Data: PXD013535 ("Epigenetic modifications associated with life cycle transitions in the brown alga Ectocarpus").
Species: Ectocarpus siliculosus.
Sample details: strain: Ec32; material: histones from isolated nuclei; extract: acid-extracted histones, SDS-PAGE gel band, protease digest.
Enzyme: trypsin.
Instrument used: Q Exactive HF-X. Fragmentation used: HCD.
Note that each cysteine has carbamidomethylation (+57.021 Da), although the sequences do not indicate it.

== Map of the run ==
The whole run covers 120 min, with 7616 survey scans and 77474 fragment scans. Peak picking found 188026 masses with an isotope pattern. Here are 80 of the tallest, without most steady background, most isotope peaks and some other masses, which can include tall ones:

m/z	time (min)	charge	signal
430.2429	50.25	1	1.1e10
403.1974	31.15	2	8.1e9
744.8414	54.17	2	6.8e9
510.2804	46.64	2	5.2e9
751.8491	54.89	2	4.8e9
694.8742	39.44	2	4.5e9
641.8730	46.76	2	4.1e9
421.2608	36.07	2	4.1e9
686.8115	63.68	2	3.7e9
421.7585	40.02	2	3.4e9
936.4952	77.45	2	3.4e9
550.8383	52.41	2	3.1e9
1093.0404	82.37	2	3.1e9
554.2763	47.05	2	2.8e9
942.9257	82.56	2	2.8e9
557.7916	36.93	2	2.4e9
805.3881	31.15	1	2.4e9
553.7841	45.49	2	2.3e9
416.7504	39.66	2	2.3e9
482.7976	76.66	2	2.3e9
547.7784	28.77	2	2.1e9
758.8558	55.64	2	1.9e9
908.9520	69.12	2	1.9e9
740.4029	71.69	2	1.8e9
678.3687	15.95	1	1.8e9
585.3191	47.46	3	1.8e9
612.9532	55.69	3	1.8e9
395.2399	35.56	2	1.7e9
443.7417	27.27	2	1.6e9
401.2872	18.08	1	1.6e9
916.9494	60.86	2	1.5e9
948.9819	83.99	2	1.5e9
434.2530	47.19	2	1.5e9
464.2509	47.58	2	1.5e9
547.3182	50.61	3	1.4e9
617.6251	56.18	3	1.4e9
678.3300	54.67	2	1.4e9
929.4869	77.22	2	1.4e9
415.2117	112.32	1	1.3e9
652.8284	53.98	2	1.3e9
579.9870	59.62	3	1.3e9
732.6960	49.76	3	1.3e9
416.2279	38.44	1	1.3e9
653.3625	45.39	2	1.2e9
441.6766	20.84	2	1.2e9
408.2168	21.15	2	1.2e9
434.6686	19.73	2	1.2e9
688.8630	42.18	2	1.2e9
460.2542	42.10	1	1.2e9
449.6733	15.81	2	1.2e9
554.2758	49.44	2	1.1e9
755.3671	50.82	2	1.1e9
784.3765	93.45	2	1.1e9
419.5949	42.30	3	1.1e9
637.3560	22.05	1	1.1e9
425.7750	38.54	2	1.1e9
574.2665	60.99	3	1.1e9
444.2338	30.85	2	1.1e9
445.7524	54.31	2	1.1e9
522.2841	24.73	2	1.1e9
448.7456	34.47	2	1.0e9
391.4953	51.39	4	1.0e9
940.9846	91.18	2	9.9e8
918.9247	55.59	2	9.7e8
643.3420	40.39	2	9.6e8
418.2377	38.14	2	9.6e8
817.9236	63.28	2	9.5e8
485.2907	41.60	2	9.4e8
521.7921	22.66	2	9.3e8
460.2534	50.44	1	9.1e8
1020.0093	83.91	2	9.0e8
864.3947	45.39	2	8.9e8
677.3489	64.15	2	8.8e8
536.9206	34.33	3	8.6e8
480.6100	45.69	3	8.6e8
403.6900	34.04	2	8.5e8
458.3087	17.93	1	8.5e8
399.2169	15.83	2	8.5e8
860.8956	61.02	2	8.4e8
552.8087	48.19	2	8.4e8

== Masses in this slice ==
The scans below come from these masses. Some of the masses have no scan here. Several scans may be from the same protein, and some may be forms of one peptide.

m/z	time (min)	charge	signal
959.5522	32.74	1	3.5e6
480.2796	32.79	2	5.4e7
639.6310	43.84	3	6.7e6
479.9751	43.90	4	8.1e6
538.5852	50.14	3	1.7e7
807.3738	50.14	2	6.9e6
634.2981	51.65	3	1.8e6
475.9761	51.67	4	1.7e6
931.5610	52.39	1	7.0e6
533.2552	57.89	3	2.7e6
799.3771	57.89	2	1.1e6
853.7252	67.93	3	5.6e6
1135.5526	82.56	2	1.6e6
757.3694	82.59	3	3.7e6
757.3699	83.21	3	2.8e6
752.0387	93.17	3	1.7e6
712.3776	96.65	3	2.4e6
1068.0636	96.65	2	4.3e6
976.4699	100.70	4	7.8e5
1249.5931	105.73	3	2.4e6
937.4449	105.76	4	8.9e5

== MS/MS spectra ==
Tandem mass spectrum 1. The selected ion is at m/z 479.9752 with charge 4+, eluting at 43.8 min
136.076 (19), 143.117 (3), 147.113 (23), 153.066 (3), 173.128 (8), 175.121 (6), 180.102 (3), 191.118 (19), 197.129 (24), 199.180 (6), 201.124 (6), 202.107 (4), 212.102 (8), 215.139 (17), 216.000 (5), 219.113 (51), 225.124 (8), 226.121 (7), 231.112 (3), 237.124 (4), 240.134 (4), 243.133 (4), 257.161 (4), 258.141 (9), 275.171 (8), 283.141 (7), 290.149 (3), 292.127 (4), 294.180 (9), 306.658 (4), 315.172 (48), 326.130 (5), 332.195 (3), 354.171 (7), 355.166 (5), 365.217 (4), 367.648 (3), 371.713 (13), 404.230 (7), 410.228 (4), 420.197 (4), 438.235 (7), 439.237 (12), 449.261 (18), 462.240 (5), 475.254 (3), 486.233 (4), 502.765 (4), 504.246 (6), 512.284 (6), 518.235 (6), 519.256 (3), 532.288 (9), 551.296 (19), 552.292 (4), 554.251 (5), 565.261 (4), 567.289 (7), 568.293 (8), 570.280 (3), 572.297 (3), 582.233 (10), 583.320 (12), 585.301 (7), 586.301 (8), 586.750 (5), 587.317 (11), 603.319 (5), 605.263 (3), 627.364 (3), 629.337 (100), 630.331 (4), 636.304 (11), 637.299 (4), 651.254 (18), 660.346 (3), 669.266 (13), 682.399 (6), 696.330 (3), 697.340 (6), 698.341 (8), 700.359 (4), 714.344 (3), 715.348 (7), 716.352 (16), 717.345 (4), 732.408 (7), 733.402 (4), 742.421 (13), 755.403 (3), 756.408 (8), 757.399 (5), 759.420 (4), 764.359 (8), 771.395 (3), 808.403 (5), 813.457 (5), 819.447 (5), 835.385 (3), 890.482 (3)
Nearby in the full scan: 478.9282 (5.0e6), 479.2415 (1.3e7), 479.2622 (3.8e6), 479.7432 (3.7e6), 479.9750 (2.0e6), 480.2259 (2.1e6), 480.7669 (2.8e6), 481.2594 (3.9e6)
Candidates:
1. M(+15.99)RYDSM(+15.99)PNAHVAFAFK: 99%
Explained peaks: 147.11 y1 +K, 294.18 y2 +F, 365.22 y3 +A, 512.28 y4 +F, 583.32 y5 +A, 682.40 y6 +V, 819.45 y7 +H, 410.23 y7^2+, 890.48 y8 +A, 502.77 y9^2+ +N, 551.30 y10^2+ +P, 582.23 b4, 669.27 b5 +S, 518.24 b13^3+, 605.26 b5-64, 651.25 b5-18, 326.13 b5-18^2+, 136.08 imm(Y)
Another precursor seems to contribute: LM(+15.99)ATAVAGAAM(+15.99)EAAK, charge 3, m/z 479.91; its peaks: 504.25 b5, 565.26 y5, 603.32 b6, 636.30 y6, 764.36 y8

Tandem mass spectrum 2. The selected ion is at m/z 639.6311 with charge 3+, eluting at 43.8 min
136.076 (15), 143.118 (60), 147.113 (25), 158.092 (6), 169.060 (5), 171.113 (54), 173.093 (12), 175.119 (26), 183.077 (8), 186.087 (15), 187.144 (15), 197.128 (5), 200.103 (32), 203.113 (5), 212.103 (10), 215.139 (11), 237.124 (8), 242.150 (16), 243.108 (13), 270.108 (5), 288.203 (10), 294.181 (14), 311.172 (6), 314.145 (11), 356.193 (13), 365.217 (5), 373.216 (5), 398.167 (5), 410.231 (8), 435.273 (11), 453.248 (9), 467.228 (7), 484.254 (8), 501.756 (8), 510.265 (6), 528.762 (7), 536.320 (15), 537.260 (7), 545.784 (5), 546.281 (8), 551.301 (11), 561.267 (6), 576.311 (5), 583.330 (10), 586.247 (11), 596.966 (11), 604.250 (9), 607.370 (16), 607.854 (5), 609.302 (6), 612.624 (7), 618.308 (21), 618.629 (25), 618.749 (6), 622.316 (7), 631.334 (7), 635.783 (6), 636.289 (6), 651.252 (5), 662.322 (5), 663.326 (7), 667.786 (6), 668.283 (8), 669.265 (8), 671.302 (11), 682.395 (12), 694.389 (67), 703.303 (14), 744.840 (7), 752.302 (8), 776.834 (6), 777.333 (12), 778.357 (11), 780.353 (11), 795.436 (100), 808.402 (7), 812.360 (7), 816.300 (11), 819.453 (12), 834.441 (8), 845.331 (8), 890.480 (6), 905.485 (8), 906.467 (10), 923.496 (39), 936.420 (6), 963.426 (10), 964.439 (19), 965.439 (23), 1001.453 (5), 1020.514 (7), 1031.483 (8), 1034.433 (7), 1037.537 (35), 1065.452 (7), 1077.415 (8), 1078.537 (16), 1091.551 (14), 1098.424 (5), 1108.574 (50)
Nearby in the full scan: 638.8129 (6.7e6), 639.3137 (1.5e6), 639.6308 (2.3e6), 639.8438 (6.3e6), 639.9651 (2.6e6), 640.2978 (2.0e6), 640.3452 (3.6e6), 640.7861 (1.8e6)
The same neutral mass as scan 1, at another charge and at about the same time. Recurring here: that scan's y2, y3, y5, y6, y7, y7^2+, y8 and y10^2+.
Candidates:
1. M(+15.99)RYDSM(+15.99)PNAHVAFAFK: 90%
Explained peaks: 147.11 y1 +K, 294.18 y2 +F, 365.22 y3 +A, 583.33 y5 +AF, 682.40 y6 +V, 819.45 y7 +H, 410.23 y7^2+, 890.48 y8 +A, 551.30 y10^2+ +PN, 669.27 b5, 816.30 b6 +M(+15.99), 1098.42 b9 +PNA, 667.79 b11^2+ +HV, 703.30 b12^2+ +A, 776.83 b13^2+ +F, 812.36 b14^2+ +A, 651.25 b5-18, 752.30 b6-64, 1034.43 b9-64, 136.08 imm(Y), 668.28 b11^2+ 13C

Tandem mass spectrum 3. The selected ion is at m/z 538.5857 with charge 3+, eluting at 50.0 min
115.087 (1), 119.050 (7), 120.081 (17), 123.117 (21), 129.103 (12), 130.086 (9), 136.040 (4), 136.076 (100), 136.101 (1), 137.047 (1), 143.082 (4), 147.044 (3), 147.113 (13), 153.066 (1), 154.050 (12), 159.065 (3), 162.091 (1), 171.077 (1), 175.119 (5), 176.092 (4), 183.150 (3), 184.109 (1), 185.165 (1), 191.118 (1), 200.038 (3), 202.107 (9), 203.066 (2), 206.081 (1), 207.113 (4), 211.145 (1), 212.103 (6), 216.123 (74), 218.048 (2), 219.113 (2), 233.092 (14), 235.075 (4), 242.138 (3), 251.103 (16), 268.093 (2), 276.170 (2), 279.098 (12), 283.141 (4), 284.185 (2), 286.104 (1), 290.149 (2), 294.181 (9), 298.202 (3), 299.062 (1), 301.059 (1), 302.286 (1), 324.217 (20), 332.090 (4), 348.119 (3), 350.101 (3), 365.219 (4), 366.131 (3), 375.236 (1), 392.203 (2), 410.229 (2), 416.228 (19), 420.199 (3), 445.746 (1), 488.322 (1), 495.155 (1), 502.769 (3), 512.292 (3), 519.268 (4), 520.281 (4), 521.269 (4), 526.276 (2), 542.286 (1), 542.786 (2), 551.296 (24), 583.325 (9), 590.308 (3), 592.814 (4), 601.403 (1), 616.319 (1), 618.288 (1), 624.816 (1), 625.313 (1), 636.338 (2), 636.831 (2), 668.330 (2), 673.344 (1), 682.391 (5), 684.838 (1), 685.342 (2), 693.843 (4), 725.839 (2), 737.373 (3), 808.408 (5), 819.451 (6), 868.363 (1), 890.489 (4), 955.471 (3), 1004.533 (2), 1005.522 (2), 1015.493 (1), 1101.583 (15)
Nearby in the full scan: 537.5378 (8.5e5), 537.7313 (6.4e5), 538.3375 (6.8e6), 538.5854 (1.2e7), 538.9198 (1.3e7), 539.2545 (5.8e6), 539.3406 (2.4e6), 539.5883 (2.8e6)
Against scan 2, the neutral mass is about 303.14 Da lighter. Recurring here: that scan's y2, y3, y5, y6, y7, y7^2+, y8 and y10^2+. Moved by the same mass: that scan's b5 to 366.13 (b3 here).
Candidates:
1. YDSM(+15.99)PNAHVAFAFK: 99%
Explained peaks: 147.11 y1 +K, 294.18 y2 +F, 365.22 y3 +A, 512.29 y4 +F, 583.33 y5 +A, 682.39 y6 +V, 819.45 y7 +H, 410.23 y7^2+, 890.49 y8 +A, 445.75 y8^2+, 1004.53 y9 +N, 502.77 y9^2+, 1101.58 y10 +P, 551.30 y10^2+, 624.82 y11^2+ +M(+15.99), 668.33 y12^2+ +S, 725.84 y13^2+ +D, 279.10 b2 +YD, 366.13 b3 +S, 129.10 y1-18, 130.09 y1-17, 276.17 y2-18, 542.79 y10-17^2+, 592.81 y11-64^2+, 693.84 y13-64^2+, 348.12 b3-18, 495.16 b4-18, 868.36 b8-64, 251.10 a2, 184.11 internal PN-28, 191.12 internal AF-28, 203.07 internal DS, 212.10 internal PN, 219.11 internal AF, 235.08 internal SM(+15.99), 283.14 internal PNA, 290.15 internal AFA, 332.09 internal DSM(+15.99)-18, 350.10 internal DSM(+15.99), 420.20 internal PNAH, 519.27 internal PNAHV, 590.31 internal PNAHVA, 120.08 imm(F), 136.08 imm(Y), 625.31 y11^2+ 13C

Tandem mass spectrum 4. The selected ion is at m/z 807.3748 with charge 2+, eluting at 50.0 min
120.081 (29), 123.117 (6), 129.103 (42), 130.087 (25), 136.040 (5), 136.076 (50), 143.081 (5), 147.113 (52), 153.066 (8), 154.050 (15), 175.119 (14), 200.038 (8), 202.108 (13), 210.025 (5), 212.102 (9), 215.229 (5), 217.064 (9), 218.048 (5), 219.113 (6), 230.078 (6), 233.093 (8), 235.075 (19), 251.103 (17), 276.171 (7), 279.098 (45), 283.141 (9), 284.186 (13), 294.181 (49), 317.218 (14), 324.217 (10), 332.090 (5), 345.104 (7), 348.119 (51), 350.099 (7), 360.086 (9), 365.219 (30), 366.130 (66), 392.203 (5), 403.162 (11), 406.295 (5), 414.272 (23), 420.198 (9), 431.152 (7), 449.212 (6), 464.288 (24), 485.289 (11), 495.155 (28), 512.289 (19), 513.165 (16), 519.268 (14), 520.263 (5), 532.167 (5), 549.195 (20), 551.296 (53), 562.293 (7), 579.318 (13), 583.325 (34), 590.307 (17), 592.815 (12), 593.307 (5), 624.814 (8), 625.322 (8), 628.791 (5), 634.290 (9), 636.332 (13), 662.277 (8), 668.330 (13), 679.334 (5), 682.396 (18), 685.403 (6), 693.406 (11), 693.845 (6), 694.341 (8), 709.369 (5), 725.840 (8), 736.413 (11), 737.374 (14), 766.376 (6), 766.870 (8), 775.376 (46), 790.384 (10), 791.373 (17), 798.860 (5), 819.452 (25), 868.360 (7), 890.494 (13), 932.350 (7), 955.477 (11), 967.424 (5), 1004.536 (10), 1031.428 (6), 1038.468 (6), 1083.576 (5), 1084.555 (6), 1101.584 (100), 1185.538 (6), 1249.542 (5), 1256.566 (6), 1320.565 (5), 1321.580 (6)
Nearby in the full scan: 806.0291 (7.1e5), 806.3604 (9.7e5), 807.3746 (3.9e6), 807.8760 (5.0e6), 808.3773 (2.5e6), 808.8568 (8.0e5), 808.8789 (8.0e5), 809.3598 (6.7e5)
Same neutral mass as scan 3, in a different charge state and at about the same time. Shared peaks include that scan's y7, y8, y9, y10, y10^2+, y11^2+, y12^2+ and y13^2+.
Candidates:
1. YDSM(+15.99)PNAHVAFAFK: 99%
Explained peaks: 147.11 y1 +K, 294.18 y2 +F, 365.22 y3 +A, 512.29 y4 +F, 583.33 y5 +A, 682.40 y6 +V, 819.45 y7 +H, 890.49 y8 +A, 1004.54 y9 +N, 1101.58 y10 +P, 551.30 y10^2+, 624.81 y11^2+ +M(+15.99), 668.33 y12^2+ +S, 725.84 y13^2+ +D, 279.10 b2 +YD, 366.13 b3 +S, 513.17 b4 +M(+15.99), 932.35 b8, 1031.43 b9 +V, 1249.54 b11 +AF, 1320.57 b12 +A, 129.10 y1-18, 130.09 y1-17, 276.17 y2-18, 1084.56 y10-17, 592.82 y11-64^2+, 636.33 y12-64^2+, 693.85 y13-64^2+, 348.12 b3-18, 495.16 b4-18, 868.36 b8-64, 967.42 b9-64, 1038.47 b10-64, 1185.54 b11-64, 1256.57 b12-64, 251.10 a2, 775.38 precursor-64^2+, 798.86 precursor-17^2+, 212.10 internal PN, 217.06 internal SM(+15.99)-18, 219.11 internal AF, 235.08 internal SM(+15.99), 283.14 internal PNA, 420.20 internal PNAH, 519.27 internal PNAHV, 590.31 internal PNAHVA, 120.08 imm(F), 136.08 imm(Y), 694.34 y13-64^2+ 13C, 1321.58 b12 13C

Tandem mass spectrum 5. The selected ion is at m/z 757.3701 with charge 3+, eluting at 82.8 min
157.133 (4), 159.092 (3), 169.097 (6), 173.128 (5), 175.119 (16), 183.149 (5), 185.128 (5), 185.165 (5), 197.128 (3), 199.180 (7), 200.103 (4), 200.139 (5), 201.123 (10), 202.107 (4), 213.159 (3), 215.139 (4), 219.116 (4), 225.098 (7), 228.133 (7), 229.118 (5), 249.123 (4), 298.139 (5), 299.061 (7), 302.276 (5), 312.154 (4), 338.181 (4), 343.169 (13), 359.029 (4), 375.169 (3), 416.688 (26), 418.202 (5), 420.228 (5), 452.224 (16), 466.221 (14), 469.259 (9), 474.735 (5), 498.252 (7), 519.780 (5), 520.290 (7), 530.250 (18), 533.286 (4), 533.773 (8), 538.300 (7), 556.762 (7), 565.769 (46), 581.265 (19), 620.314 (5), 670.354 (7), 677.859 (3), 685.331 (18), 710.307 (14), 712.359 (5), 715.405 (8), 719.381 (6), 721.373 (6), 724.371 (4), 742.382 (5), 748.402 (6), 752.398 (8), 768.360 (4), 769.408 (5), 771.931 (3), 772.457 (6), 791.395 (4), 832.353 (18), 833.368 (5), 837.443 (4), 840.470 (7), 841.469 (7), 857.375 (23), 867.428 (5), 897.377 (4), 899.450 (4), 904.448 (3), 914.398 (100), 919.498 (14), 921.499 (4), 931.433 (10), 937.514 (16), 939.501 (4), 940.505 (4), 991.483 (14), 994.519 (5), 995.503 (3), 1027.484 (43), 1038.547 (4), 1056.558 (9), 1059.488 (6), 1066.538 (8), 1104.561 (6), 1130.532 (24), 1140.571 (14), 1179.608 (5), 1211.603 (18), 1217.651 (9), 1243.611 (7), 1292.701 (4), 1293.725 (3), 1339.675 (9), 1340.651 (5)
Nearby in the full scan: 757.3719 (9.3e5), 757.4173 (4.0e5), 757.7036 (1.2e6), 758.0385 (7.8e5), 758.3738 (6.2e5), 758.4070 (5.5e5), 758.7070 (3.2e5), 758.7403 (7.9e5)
Candidates:
1. HSISLM(+15.99)M(+15.99)VQALLGFEYNER: 99%
Explained peaks: 175.12 y1 +R, 418.20 y3 +NE, 581.27 y4 +Y, 710.31 y5 +E, 857.38 y6 +F, 914.40 y7 +G, 1027.48 y8 +L, 1140.57 y9 +L, 1211.60 y10 +A, 225.10 b2 +HS, 338.18 b3 +I, 538.30 b5 +SL, 685.33 b6 +M(+15.99), 343.17 b6^2+, 416.69 b7^2+ +M(+15.99), 931.43 b8 +V, 466.22 b8^2+, 1059.49 b9 +Q, 530.25 b9^2+, 1130.53 b10 +A, 565.77 b10^2+, 1243.61 b11 +L, 897.38 y7-17, 520.29 b5-18, 1066.54 b10-64, 556.76 b10-18^2+, 1179.61 b11-64, 1292.70 b12-64, 157.13 internal AL-28, 173.13 internal SI-28, 185.13 internal AL, 200.10 internal QA, 200.14 internal VQ-28, 201.12 internal SI, 228.13 internal VQ, 375.17 internal M(+15.99)VQ

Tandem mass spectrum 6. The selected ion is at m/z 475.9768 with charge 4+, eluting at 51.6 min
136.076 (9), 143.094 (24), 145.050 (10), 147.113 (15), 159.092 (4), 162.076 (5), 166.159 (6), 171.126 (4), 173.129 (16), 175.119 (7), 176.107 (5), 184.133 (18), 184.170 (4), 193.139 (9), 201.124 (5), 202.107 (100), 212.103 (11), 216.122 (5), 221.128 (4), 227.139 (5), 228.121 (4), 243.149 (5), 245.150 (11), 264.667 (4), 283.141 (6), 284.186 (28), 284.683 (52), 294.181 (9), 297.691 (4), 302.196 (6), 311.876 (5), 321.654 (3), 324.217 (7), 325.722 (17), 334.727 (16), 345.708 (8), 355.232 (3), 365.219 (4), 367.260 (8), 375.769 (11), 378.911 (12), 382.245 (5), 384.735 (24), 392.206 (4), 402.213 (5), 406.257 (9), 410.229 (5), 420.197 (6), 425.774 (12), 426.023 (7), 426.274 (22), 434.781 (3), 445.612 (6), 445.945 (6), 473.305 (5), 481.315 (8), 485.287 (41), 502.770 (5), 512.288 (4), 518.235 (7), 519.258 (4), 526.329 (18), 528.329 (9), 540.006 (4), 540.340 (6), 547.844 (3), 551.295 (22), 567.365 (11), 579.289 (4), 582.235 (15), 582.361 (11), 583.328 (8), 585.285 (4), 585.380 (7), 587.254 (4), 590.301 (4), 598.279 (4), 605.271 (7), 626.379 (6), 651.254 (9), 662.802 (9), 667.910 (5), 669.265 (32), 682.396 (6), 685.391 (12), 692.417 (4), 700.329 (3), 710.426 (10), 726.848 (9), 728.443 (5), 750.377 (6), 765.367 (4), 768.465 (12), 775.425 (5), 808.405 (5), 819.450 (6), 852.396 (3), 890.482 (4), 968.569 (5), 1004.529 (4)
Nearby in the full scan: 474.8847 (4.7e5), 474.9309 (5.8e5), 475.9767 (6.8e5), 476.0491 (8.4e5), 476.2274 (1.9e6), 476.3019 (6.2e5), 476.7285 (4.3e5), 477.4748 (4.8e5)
Compared with scan 2, the neutral mass is about 15.99 Da lighter. The peaks in common include that scan's y2, y3, y5, y6, y7, y7^2+, y8 and y10^2+.
Candidates:
1. M(+15.99)RYDSMPNAHVAFAFK: 99%
Explained peaks: 147.11 y1 +K, 294.18 y2 +F, 365.22 y3 +A, 512.29 y4 +F, 583.33 y5 +A, 682.40 y6 +V, 819.45 y7 +H, 410.23 y7^2+, 890.48 y8 +A, 1004.53 y9 +N, 502.77 y9^2+, 551.30 y10^2+ +P, 585.29 y15^3+, 582.24 b4, 669.27 b5 +S, 518.24 b4-64, 605.27 b5-64, 651.25 b5-18, 136.08 imm(Y)

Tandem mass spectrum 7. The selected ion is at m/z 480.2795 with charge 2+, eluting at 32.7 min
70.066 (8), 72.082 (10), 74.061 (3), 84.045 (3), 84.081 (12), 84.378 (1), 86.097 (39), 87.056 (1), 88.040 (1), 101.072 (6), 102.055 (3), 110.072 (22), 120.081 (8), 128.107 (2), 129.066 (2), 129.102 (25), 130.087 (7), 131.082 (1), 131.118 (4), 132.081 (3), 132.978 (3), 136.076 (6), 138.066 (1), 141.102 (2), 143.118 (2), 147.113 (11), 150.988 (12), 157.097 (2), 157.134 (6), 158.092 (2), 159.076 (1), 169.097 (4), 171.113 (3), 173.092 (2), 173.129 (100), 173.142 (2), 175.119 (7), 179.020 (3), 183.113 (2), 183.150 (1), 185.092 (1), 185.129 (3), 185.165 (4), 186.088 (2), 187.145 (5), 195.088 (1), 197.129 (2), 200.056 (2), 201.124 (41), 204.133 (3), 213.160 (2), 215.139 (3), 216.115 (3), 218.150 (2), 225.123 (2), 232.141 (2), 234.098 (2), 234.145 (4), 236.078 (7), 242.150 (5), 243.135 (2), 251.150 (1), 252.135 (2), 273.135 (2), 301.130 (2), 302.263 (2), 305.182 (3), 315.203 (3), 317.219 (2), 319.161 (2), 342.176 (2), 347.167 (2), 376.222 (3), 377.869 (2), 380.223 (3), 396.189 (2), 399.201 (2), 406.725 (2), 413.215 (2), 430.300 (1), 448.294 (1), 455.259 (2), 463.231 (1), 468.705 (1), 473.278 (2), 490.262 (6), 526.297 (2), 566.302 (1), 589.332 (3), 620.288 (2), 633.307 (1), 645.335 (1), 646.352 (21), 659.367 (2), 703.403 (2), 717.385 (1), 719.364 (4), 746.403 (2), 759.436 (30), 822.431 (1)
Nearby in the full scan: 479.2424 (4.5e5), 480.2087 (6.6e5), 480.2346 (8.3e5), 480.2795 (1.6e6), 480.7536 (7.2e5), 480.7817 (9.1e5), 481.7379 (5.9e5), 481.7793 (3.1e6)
Candidates:
1. TVLGVNAASK: 99%
Explained peaks: 147.11 y1 +K, 234.15 y2 +S, 305.18 y3 +A, 376.22 y4 +A, 490.26 y5 +N, 589.33 y6 +V, 646.35 y7 +G, 759.44 y8 +L, 380.22 y8^2+, 201.12 b2 +TV, 129.10 y1-18, 130.09 y1-17, 183.11 b2-18, 74.06 a1, 173.13 a2, 131.08 internal AS-28, 143.12 internal LG-28, 157.10 internal GV, 158.09 internal NA-28, 159.08 internal AS, 171.11 internal LG, 185.17 internal VL-28, 186.09 internal NA, 213.16 internal VL, 342.18 internal GVNA, 72.08 imm(V), 84.08 imm(K-17), 86.10 imm(L/I), 87.06 imm(N)

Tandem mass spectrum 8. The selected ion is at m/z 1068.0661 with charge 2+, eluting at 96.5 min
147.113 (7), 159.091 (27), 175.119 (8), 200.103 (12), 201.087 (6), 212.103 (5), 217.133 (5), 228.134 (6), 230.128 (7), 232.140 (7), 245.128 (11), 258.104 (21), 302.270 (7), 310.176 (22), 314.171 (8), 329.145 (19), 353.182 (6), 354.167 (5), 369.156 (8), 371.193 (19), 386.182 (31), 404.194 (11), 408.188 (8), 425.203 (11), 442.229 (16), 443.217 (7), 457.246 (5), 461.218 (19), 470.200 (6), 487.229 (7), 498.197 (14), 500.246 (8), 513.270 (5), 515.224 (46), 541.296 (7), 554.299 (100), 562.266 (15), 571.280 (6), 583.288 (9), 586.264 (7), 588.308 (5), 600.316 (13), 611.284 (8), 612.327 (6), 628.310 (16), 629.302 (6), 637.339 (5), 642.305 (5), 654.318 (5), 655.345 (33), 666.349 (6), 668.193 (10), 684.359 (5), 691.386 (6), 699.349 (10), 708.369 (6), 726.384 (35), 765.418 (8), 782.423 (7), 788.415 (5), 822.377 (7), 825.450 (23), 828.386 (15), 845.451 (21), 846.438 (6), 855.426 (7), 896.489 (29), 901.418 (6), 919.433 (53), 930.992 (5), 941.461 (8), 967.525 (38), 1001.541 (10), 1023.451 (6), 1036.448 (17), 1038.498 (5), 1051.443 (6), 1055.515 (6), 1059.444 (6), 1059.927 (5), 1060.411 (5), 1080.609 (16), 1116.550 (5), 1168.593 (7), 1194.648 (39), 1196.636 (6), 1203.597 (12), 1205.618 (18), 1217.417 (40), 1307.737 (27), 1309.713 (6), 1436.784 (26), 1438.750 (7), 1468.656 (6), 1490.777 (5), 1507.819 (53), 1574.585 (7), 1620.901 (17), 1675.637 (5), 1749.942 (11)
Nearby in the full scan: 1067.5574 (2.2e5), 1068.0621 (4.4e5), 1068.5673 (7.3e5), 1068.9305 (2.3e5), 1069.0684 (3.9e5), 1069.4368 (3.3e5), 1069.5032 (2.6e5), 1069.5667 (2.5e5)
Candidates:
1. WAQEIAELNLAAVATPFYK: 99%
Explained peaks: 147.11 y1 +K, 310.18 y2 +Y, 457.25 y3 +F, 554.30 y4 +P, 655.35 y5 +T, 726.38 y6 +A, 825.45 y7 +V, 896.49 y8 +A, 967.53 y9 +A, 1080.61 y10 +L, 1194.65 y11 +N, 1307.74 y12 +L, 1436.78 y13 +E, 1507.82 y14 +A, 1620.90 y15 +I, 1749.94 y16 +E, 386.18 b3 +WAQ, 515.22 b4 +E, 628.31 b5 +I, 699.35 b6 +A, 828.39 b7 +E, 1055.52 b9 +LN, 1168.59 b10 +L, 637.34 y5-18, 708.37 y6-18, 1490.78 y14-17, 930.99 y17-17^2+, 369.16 b3-17, 498.20 b4-17, 611.28 b5-17, 1038.50 b9-17, 230.13 a2, 487.23 a4, 600.32 a5, 200.10 internal AQ, 201.09 internal AE, 217.13 internal PF-28, 228.13 internal LN, 245.13 internal PF, 314.17 internal EIA, 329.15 internal AQE, 353.18 internal QEI-18, 371.19 internal QEI, 442.23 internal AQEI, 443.22 internal EIAE, 159.09 imm(W)

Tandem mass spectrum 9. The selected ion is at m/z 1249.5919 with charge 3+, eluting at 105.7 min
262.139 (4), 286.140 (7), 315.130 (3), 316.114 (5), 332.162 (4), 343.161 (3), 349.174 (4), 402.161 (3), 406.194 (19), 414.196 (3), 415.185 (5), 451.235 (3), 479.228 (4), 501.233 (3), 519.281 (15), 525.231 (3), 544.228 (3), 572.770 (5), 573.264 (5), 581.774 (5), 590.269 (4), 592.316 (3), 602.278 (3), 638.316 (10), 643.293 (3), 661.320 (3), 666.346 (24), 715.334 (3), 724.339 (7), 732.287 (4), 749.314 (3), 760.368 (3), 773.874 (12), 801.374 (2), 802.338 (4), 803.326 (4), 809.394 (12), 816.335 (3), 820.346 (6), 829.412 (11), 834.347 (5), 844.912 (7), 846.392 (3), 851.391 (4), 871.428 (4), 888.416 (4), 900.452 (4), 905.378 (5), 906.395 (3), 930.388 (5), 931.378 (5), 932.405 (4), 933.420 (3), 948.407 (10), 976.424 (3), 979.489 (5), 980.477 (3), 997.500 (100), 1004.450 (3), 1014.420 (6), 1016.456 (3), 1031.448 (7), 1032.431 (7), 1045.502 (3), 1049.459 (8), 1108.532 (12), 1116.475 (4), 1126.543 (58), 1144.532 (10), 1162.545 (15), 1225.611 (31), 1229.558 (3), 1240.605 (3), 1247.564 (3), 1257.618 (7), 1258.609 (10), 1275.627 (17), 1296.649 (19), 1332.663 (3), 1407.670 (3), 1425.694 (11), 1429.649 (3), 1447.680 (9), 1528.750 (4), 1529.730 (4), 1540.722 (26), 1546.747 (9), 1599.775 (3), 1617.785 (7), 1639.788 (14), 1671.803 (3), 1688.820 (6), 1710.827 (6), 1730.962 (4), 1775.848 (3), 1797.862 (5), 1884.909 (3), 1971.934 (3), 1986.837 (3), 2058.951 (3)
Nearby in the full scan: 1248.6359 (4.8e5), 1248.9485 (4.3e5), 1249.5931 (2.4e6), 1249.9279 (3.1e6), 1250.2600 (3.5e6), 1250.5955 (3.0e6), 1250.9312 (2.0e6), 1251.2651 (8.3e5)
Candidates:
1. QGSLTDM(+15.99)AQTLLGDVAASSSSAVDEAVEPAYFLGSDK: 99%
Explained peaks: 262.14 y2 +DK, 349.17 y3 +S, 406.19 y4 +G, 519.28 y5 +L, 666.35 y6 +F, 829.41 y7 +Y, 900.45 y8 +A, 997.50 y9 +P, 1126.54 y10 +E, 1225.61 y11 +V, 1296.65 y12 +A, 1425.69 y13 +E, 1540.72 y14 +D, 1639.79 y15 +V, 1710.83 y16 +A, 1797.86 y17 +S, 1971.93 y19 +SS, 2058.95 y20 +S, 602.28 b6, 749.31 b7 +M(+15.99), 820.35 b8 +A, 948.41 b9 +Q, 1049.46 b10 +T, 1162.55 b11 +L, 1275.63 b12 +L, 1447.68 b14 +GD, 1546.75 b15 +V, 1617.79 b16 +A, 1688.82 b17 +A, 1775.85 b18 +S, 979.49 y9-18, 980.48 y9-17, 1108.53 y10-18, 1407.67 y13-18, 732.29 b7-17, 802.34 b8-18, 803.33 b8-17, 931.38 b9-17, 1031.45 b10-18, 1032.43 b10-17, 1144.53 b11-18, 1257.62 b12-18, 1258.61 b12-17, 1529.73 b15-17, 1599.78 b16-18, 1671.80 b17-17, 286.14 internal LGD, 316.11 internal DEA, 332.16 internal PAY, 343.16 internal GDVA, 415.19 internal AVDE, 479.23 internal PAYF, 592.32 internal PAYFL

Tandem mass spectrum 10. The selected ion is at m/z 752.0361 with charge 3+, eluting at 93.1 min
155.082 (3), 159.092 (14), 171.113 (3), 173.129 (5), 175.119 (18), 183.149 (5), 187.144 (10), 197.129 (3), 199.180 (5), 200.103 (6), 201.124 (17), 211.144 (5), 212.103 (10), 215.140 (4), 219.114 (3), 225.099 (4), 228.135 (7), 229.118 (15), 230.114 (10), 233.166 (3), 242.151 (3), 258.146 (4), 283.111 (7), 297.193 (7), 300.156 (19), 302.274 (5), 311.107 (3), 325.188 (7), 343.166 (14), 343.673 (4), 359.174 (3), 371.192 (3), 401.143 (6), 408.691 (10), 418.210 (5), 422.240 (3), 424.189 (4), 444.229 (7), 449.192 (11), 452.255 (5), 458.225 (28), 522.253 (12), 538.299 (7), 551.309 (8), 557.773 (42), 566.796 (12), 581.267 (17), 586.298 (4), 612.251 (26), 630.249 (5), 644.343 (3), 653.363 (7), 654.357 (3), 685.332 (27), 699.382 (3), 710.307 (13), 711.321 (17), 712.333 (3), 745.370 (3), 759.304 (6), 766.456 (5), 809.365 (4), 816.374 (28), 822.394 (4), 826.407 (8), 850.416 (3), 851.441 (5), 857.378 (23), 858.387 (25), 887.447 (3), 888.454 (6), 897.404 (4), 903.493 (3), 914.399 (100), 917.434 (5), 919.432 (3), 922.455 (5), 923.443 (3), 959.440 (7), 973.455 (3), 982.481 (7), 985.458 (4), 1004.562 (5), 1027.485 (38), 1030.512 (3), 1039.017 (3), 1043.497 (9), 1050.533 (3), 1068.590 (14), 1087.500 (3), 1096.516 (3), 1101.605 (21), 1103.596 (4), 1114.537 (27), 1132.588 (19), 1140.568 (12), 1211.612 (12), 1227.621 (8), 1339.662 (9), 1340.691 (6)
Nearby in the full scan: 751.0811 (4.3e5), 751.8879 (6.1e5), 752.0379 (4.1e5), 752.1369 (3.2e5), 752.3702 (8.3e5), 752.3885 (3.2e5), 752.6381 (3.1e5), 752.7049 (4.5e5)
Against scan 5, the neutral mass is about 16.00 Da lighter. Recurring here: scan 5's y1, y4, y5, y6, y7, y8, y9 and y10. Shifted by that mass, divided by the ion's charge: scan 5's b7^2+ to 408.69, b8^2+ to 458.23, b9 to 1043.50, b9^2+ to 522.25, b10 to 1114.54.
Candidates:
1. HSISLM(+15.99)MVQALLGFEYNER: 98%
Explained peaks: 175.12 y1 +R, 581.27 y4 +YNE, 710.31 y5 +E, 857.38 y6 +F, 914.40 y7 +G, 1027.49 y8 +L, 1140.57 y9 +L, 1211.61 y10 +A, 1339.66 y11 +Q, 225.10 b2 +HS, 538.30 b5 +ISL, 685.33 b6 +M(+15.99), 343.17 b6^2+, 816.37 b7 +M, 408.69 b7^2+, 458.23 b8^2+ +V, 1043.50 b9 +Q, 522.25 b9^2+, 1114.54 b10 +A, 557.77 b10^2+, 1227.62 b11 +L, 449.19 y7-17^2+, 851.44 b8-64, 1050.53 b10-64, 171.11 internal LG, 173.13 internal SI-28, 200.10 internal QA, 201.12 internal SI, 228.14 internal VQ, 359.17 internal MVQ, 858.39 y6 13C

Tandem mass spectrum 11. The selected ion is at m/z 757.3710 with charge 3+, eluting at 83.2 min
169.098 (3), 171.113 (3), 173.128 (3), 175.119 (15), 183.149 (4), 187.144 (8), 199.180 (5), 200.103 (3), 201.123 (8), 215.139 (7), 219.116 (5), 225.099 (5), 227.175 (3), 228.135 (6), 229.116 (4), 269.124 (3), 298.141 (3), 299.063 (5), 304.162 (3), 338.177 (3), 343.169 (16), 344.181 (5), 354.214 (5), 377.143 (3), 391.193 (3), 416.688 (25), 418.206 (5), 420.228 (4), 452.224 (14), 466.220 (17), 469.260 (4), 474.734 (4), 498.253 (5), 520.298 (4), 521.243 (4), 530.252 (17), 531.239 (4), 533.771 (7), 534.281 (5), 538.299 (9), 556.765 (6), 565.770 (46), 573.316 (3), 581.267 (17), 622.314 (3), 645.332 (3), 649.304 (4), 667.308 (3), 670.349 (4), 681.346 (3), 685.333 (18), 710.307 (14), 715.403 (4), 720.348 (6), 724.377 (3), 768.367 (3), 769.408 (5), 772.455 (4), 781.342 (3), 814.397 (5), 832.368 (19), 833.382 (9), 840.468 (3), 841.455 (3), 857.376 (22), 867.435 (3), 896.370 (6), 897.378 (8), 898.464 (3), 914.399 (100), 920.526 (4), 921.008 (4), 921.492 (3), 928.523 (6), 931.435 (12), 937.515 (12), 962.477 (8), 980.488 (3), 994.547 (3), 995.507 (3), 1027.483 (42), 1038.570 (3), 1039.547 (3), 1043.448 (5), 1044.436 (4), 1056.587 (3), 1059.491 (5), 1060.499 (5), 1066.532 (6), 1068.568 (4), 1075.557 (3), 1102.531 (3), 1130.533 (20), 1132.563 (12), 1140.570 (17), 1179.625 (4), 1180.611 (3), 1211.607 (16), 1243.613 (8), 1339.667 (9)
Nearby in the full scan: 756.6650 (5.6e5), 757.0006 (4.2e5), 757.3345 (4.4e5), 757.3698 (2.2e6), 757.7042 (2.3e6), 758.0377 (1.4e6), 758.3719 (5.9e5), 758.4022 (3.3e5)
The same precursor as scan 5 and at about the same time. Shared peaks include that scan's y3, y4, y5, y6, y7, y8, y9 and y10.
Candidates:
1. HSISLM(+15.99)M(+15.99)VQALLGFEYNER: 99%
Explained peaks: 175.12 y1 +R, 304.16 y2 +E, 418.21 y3 +N, 581.27 y4 +Y, 710.31 y5 +E, 857.38 y6 +F, 914.40 y7 +G, 1027.48 y8 +L, 1140.57 y9 +L, 1211.61 y10 +A, 1339.67 y11 +Q, 225.10 b2 +HS, 338.18 b3 +I, 538.30 b5 +SL, 685.33 b6 +M(+15.99), 343.17 b6^2+, 832.37 b7 +M(+15.99), 416.69 b7^2+, 931.44 b8 +V, 466.22 b8^2+, 1059.49 b9 +Q, 530.25 b9^2+, 1130.53 b10 +A, 565.77 b10^2+, 1243.61 b11 +L, 622.31 b11^2+, 897.38 y7-17, 768.37 b7-64, 867.44 b8-64, 521.24 b9-18^2+, 1066.53 b10-64, 556.77 b10-18^2+, 1179.63 b11-64, 1102.53 a10, 171.11 internal LG, 173.13 internal SI-28, 199.18 internal LL-28, 200.10 internal QA, 201.12 internal SI, 227.18 internal LL, 228.14 internal VQ, 1060.50 b9 13C

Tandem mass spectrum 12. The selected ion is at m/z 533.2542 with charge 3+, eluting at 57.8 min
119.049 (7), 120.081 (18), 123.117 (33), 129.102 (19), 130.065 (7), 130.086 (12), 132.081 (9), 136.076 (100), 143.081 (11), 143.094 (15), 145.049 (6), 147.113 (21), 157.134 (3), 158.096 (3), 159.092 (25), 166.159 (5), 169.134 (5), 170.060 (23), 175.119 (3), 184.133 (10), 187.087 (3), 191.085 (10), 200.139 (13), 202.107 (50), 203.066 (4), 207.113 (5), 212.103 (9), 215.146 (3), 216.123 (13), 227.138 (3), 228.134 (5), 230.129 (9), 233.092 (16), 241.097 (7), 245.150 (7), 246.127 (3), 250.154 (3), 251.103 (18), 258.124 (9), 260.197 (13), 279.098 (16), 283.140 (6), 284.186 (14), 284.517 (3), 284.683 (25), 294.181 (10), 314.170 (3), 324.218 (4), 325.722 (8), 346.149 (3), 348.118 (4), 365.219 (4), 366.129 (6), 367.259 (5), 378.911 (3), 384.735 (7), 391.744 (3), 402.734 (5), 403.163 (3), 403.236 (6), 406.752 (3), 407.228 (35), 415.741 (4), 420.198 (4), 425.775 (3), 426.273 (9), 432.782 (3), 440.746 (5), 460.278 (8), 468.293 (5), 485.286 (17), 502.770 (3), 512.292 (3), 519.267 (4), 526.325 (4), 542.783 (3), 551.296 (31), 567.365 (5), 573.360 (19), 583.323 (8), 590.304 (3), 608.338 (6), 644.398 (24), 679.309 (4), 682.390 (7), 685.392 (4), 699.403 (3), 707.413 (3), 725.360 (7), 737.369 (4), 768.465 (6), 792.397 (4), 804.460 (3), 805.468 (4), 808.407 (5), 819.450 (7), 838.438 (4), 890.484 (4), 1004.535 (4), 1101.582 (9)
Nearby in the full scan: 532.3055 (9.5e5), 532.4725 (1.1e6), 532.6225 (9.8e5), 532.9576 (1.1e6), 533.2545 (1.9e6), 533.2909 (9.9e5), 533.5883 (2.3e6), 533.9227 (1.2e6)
Compared with scan 4, this peptide measures about 15.99 Da lighter. Recurring here: that scan's y4, y5, y6, y7, y8, y9, y10 and y10^2+.
Candidates:
1. YDSMPNAHVAFAFK: 99%
Explained peaks: 147.11 y1 +K, 294.18 y2 +F, 365.22 y3 +A, 512.29 y4 +F, 583.32 y5 +A, 682.39 y6 +V, 819.45 y7 +H, 890.48 y8 +A, 1004.54 y9 +N, 502.77 y9^2+, 1101.58 y10 +P, 551.30 y10^2+, 279.10 b2 +YD, 366.13 b3 +S, 129.10 y1-18, 130.09 y1-17, 542.78 y10-17^2+, 348.12 b3-18, 251.10 a2, 283.14 internal PNA, 420.20 internal PNAH, 519.27 internal PNAHV, 590.30 internal PNAHVA, 120.08 imm(F), 136.08 imm(Y)

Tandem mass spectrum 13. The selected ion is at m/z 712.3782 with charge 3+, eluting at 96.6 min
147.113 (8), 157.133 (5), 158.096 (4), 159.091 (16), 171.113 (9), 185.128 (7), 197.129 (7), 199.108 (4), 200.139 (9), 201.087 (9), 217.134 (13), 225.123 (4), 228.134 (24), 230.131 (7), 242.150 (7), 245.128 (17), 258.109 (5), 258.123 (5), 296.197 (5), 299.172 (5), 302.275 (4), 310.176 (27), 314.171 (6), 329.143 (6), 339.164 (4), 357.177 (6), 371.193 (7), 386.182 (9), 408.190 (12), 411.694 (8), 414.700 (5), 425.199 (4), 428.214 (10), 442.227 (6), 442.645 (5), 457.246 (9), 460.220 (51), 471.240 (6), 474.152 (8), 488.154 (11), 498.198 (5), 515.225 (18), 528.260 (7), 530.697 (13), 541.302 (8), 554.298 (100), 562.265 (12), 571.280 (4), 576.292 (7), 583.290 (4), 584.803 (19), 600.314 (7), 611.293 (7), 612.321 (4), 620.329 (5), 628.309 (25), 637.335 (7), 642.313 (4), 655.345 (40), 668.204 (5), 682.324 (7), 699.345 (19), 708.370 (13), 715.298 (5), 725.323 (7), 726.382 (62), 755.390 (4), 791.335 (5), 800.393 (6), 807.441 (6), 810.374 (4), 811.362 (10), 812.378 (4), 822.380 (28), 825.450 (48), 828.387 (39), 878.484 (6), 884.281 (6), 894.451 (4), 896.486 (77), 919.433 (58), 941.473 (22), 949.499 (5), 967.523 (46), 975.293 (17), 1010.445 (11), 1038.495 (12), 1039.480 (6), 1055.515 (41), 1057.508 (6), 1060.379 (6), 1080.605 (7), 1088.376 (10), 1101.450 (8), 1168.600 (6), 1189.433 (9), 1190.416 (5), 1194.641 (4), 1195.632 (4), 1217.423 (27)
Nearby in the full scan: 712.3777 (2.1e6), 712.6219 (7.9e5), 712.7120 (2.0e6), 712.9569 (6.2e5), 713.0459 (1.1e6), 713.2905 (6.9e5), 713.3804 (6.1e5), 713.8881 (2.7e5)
The same neutral mass as scan 8, in a different charge state and at about the same time. The peaks in common include scan 8's y4, y5, y6, y7, y8, y9, y10 and y11.
Candidates:
1. WAQEIAELNLAAVATPFYK: 99%
Explained peaks: 147.11 y1 +K, 310.18 y2 +Y, 457.25 y3 +F, 554.30 y4 +P, 655.35 y5 +T, 726.38 y6 +A, 825.45 y7 +V, 896.49 y8 +A, 967.52 y9 +A, 1080.61 y10 +L, 1194.64 y11 +N, 258.12 b2 +WA, 386.18 b3 +Q, 515.23 b4 +E, 628.31 b5 +I, 699.35 b6 +A, 828.39 b7 +E, 941.47 b8 +L, 1055.52 b9 +N, 1168.60 b10 +L, 637.34 y5-18, 708.37 y6-18, 807.44 y7-18, 878.48 y8-18, 498.20 b4-17, 682.32 b6-17, 810.37 b7-18, 811.36 b7-17, 1038.50 b9-17, 230.13 a2, 600.31 a5, 800.39 a7, 157.13 internal IA-28, 171.11 internal AV, 185.13 internal IA, 199.11 internal TP, 200.14 internal LN-28, 201.09 internal AE, 217.13 internal PF-28, 228.13 internal LN, 242.15 internal AAV, 245.13 internal PF, 258.11 internal QE, 299.17 internal NLA, 314.17 internal EIA, 329.14 internal AQE, 339.16 internal ELN-18, 357.18 internal ELN, 371.19 internal QEI, 408.19 internal PFY, 428.21 internal AELN, 442.23 internal AQEI, 159.09 imm(W)

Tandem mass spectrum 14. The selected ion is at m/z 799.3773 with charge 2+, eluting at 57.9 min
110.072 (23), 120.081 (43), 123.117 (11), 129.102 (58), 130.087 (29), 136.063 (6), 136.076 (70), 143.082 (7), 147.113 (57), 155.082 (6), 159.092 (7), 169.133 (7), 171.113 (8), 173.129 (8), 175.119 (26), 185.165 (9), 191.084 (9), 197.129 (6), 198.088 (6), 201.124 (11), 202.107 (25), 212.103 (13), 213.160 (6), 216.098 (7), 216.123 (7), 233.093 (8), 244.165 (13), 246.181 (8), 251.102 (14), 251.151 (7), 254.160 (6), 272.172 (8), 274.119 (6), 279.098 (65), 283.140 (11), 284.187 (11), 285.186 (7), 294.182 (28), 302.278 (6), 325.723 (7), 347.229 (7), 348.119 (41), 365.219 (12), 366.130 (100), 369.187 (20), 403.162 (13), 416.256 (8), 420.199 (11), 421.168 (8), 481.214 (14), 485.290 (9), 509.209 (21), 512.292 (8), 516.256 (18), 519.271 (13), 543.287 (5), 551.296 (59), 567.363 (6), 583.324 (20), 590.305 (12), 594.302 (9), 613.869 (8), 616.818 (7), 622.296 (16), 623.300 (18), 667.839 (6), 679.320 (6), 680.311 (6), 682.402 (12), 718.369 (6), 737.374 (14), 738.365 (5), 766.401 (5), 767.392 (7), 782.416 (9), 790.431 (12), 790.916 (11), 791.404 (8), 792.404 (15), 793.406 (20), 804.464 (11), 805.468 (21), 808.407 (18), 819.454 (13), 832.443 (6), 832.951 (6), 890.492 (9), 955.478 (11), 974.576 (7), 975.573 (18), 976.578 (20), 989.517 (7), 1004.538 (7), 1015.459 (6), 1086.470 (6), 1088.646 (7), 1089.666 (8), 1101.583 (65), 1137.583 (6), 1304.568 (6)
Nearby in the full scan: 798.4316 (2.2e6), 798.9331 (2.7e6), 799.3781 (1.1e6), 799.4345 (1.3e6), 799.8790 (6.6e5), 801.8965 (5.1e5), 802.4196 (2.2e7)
The same neutral mass as scan 12, at another charge and at about the same time. Recurring here: that scan's y3, y4, y5, y7, y8, y9, y10 and y10^2+.
Candidates:
1. YDSMPNAHVAFAFK: 99%
Explained peaks: 147.11 y1 +K, 294.18 y2 +F, 365.22 y3 +A, 512.29 y4 +F, 583.32 y5 +A, 819.45 y7 +HV, 890.49 y8 +A, 1004.54 y9 +N, 1101.58 y10 +P, 551.30 y10^2+, 616.82 y11^2+ +M, 279.10 b2 +YD, 366.13 b3 +S, 1086.47 b10, 1304.57 b12 +FA, 129.10 y1-18, 130.09 y1-17, 348.12 b3-18, 251.10 a2, 171.11 internal VA, 212.10 internal PN, 283.14 internal PNA, 420.20 internal PNAH, 519.27 internal PNAHV, 590.31 internal PNAHVA, 110.07 imm(H), 120.08 imm(F), 136.08 imm(Y)

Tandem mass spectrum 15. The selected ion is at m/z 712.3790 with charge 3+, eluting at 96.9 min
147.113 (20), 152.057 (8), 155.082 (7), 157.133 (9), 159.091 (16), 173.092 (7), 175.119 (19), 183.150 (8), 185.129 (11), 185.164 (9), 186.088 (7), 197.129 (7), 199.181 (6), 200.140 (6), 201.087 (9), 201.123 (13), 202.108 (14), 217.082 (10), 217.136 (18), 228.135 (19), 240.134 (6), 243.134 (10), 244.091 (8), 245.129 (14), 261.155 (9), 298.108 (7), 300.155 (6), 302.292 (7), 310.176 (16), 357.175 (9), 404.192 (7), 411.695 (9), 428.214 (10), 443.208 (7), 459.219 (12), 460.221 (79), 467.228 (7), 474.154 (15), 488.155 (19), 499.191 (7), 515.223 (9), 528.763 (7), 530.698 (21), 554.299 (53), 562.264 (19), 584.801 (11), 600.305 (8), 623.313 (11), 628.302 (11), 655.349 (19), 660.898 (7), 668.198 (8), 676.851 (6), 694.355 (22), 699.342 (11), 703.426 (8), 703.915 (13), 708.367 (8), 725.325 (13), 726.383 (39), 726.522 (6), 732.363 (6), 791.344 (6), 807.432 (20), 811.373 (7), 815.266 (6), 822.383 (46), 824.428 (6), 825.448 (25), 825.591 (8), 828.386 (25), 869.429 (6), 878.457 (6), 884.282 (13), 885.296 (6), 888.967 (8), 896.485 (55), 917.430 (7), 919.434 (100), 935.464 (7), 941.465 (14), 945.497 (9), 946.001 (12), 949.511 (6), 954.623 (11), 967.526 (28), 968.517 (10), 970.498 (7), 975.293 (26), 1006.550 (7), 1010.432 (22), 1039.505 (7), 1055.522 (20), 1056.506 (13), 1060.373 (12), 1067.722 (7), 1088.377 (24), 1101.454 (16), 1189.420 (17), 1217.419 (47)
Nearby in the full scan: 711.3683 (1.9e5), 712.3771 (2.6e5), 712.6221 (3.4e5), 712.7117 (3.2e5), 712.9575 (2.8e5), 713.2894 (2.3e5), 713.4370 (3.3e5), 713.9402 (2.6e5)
The same precursor as scan 13 and at about the same time. Recurring here: scan 13's y1, y2, y4, y5, y6, y7, y8 and y9.
Candidates:
1. WAQEIAELNLAAVATPFYK: 99%
Explained peaks: 147.11 y1 +K, 310.18 y2 +Y, 554.30 y4 +PF, 655.35 y5 +T, 726.38 y6 +A, 825.45 y7 +V, 896.49 y8 +A, 967.53 y9 +A, 515.22 b4, 628.30 b5 +I, 699.34 b6 +A, 828.39 b7 +E, 941.47 b8 +L, 1055.52 b9 +N, 708.37 y6-18, 807.43 y7-18, 949.51 y9-18, 811.37 b7-17, 357.18 internal ELN, 428.21 internal AELN, 159.09 imm(W)

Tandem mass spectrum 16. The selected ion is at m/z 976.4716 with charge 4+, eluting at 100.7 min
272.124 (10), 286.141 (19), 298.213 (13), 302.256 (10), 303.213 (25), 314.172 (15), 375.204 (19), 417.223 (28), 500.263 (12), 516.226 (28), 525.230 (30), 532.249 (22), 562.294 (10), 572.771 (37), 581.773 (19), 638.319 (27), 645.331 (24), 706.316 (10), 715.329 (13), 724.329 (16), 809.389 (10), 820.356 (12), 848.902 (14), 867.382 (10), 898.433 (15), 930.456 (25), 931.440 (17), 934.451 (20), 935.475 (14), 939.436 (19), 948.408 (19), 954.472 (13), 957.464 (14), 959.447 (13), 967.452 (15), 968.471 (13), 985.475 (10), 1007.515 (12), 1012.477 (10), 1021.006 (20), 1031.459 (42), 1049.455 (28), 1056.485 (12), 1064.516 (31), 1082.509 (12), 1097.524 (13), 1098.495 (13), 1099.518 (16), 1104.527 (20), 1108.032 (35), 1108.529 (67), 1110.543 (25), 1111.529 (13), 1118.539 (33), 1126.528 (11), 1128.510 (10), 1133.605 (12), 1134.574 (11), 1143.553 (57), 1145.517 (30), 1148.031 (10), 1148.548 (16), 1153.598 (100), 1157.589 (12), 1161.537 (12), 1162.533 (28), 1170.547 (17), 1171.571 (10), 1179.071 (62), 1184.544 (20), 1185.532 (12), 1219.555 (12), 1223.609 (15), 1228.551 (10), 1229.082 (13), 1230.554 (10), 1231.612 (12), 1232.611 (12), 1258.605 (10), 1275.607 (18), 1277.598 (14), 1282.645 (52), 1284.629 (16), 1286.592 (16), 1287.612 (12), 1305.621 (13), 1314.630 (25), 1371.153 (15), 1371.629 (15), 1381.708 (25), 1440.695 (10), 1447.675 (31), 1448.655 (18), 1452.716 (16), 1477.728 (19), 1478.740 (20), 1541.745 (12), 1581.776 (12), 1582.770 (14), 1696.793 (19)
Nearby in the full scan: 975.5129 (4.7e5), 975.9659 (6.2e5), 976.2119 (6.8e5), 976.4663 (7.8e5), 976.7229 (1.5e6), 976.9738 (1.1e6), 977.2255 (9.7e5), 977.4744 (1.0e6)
Relative to scan 9, the neutral mass is about 156.10 Da heavier. The peaks in common include that scan's b8, b9, b10, b11, b12 and b14. Shifted by that mass: scan 9's y4 to 562.29 (y5 here), y9 to 1153.60 (y10 here), y10 to 1282.65 (y11 here), y11 to 1381.71 (y12 here), y13 to 1581.78 (y14 here).
Candidates:
1. QGSLTDM(+15.99)AQTLLGDVAASSSSAVDEAVEPAYFLGSDKR: 99%
Explained peaks: 303.21 y2 +KR, 562.29 y5 +GSD, 1153.60 y10, 1282.65 y11 +E, 1381.71 y12 +V, 1581.78 y14 +EA, 1696.79 y15 +D, 848.90 y15^2+, 898.43 y16^2+ +V, 1021.01 y19^2+ +SSA, 1064.52 y20^2+ +S, 1108.03 y21^2+ +S, 1143.55 y22^2+ +A, 1179.07 y23^2+ +A, 1314.63 y26^2+ +GDV, 1371.15 y27^2+ +L, 820.36 b8, 948.41 b9 +Q, 1049.46 b10 +T, 1162.53 b11 +L, 1275.61 b12 +L, 1447.68 b14 +GD, 968.47 y8-17, 1012.48 y19-17^2+, 1099.52 y21-17^2+, 1170.55 y23-17^2+, 1277.60 y25-17^2+, 1305.62 y26-18^2+, 1031.46 b10-18, 1145.52 b11-17, 1258.61 b12-17, 272.12 internal GDV, 286.14 internal LGD, 1108.53 y21^2+ 13C, 1582.77 y14 13C

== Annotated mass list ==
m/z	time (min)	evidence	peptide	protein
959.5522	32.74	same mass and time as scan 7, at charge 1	TVLGVNAASK	MPP
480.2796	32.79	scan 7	TVLGVNAASK	MPP
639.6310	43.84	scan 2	M(+15.99)RYDSM(+15.99)PNAHVAFAFK	MPP
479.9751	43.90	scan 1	M(+15.99)RYDSM(+15.99)PNAHVAFAFK	MPP
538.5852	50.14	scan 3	YDSM(+15.99)PNAHVAFAFK	MPP
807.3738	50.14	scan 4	YDSM(+15.99)PNAHVAFAFK	MPP
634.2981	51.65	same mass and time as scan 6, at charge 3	M(+15.99)RYDSMPNAHVAFAFK	MPP
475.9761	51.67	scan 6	M(+15.99)RYDSMPNAHVAFAFK	MPP
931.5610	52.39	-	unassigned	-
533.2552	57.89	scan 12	YDSMPNAHVAFAFK	MPP
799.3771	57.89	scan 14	YDSMPNAHVAFAFK	MPP
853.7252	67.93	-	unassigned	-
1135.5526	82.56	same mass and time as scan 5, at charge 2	HSISLM(+15.99)M(+15.99)VQALLGFEYNER	MPP
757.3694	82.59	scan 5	HSISLM(+15.99)M(+15.99)VQALLGFEYNER	MPP
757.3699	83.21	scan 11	HSISLM(+15.99)M(+15.99)VQALLGFEYNER	MPP
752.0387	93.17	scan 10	HSISLM(+15.99)MVQALLGFEYNER	MPP
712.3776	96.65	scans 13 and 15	WAQEIAELNLAAVATPFYK	MPP
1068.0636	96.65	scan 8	WAQEIAELNLAAVATPFYK	MPP
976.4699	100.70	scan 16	QGSLTDM(+15.99)AQTLLGDVAASSSSAVDEAVEPAYFLGSDKR	MPP
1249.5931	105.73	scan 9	QGSLTDM(+15.99)AQTLLGDVAASSSSAVDEAVEPAYFLGSDK	MPP
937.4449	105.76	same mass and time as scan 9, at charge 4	QGSLTDM(+15.99)AQTLLGDVAASSSSAVDEAVEPAYFLGSDK	MPP

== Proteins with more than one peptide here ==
- Scans 1, 2, 3, 4, 5, 6, 7, 8, 9, 10, 11, 12, 13, 14, 15 and 16: 7 peptides of Mitochondrial Processing Peptidase beta subunit (MPP, D8LCM5). These scans cover residues 240-293 and 301-348 of its 482 residues.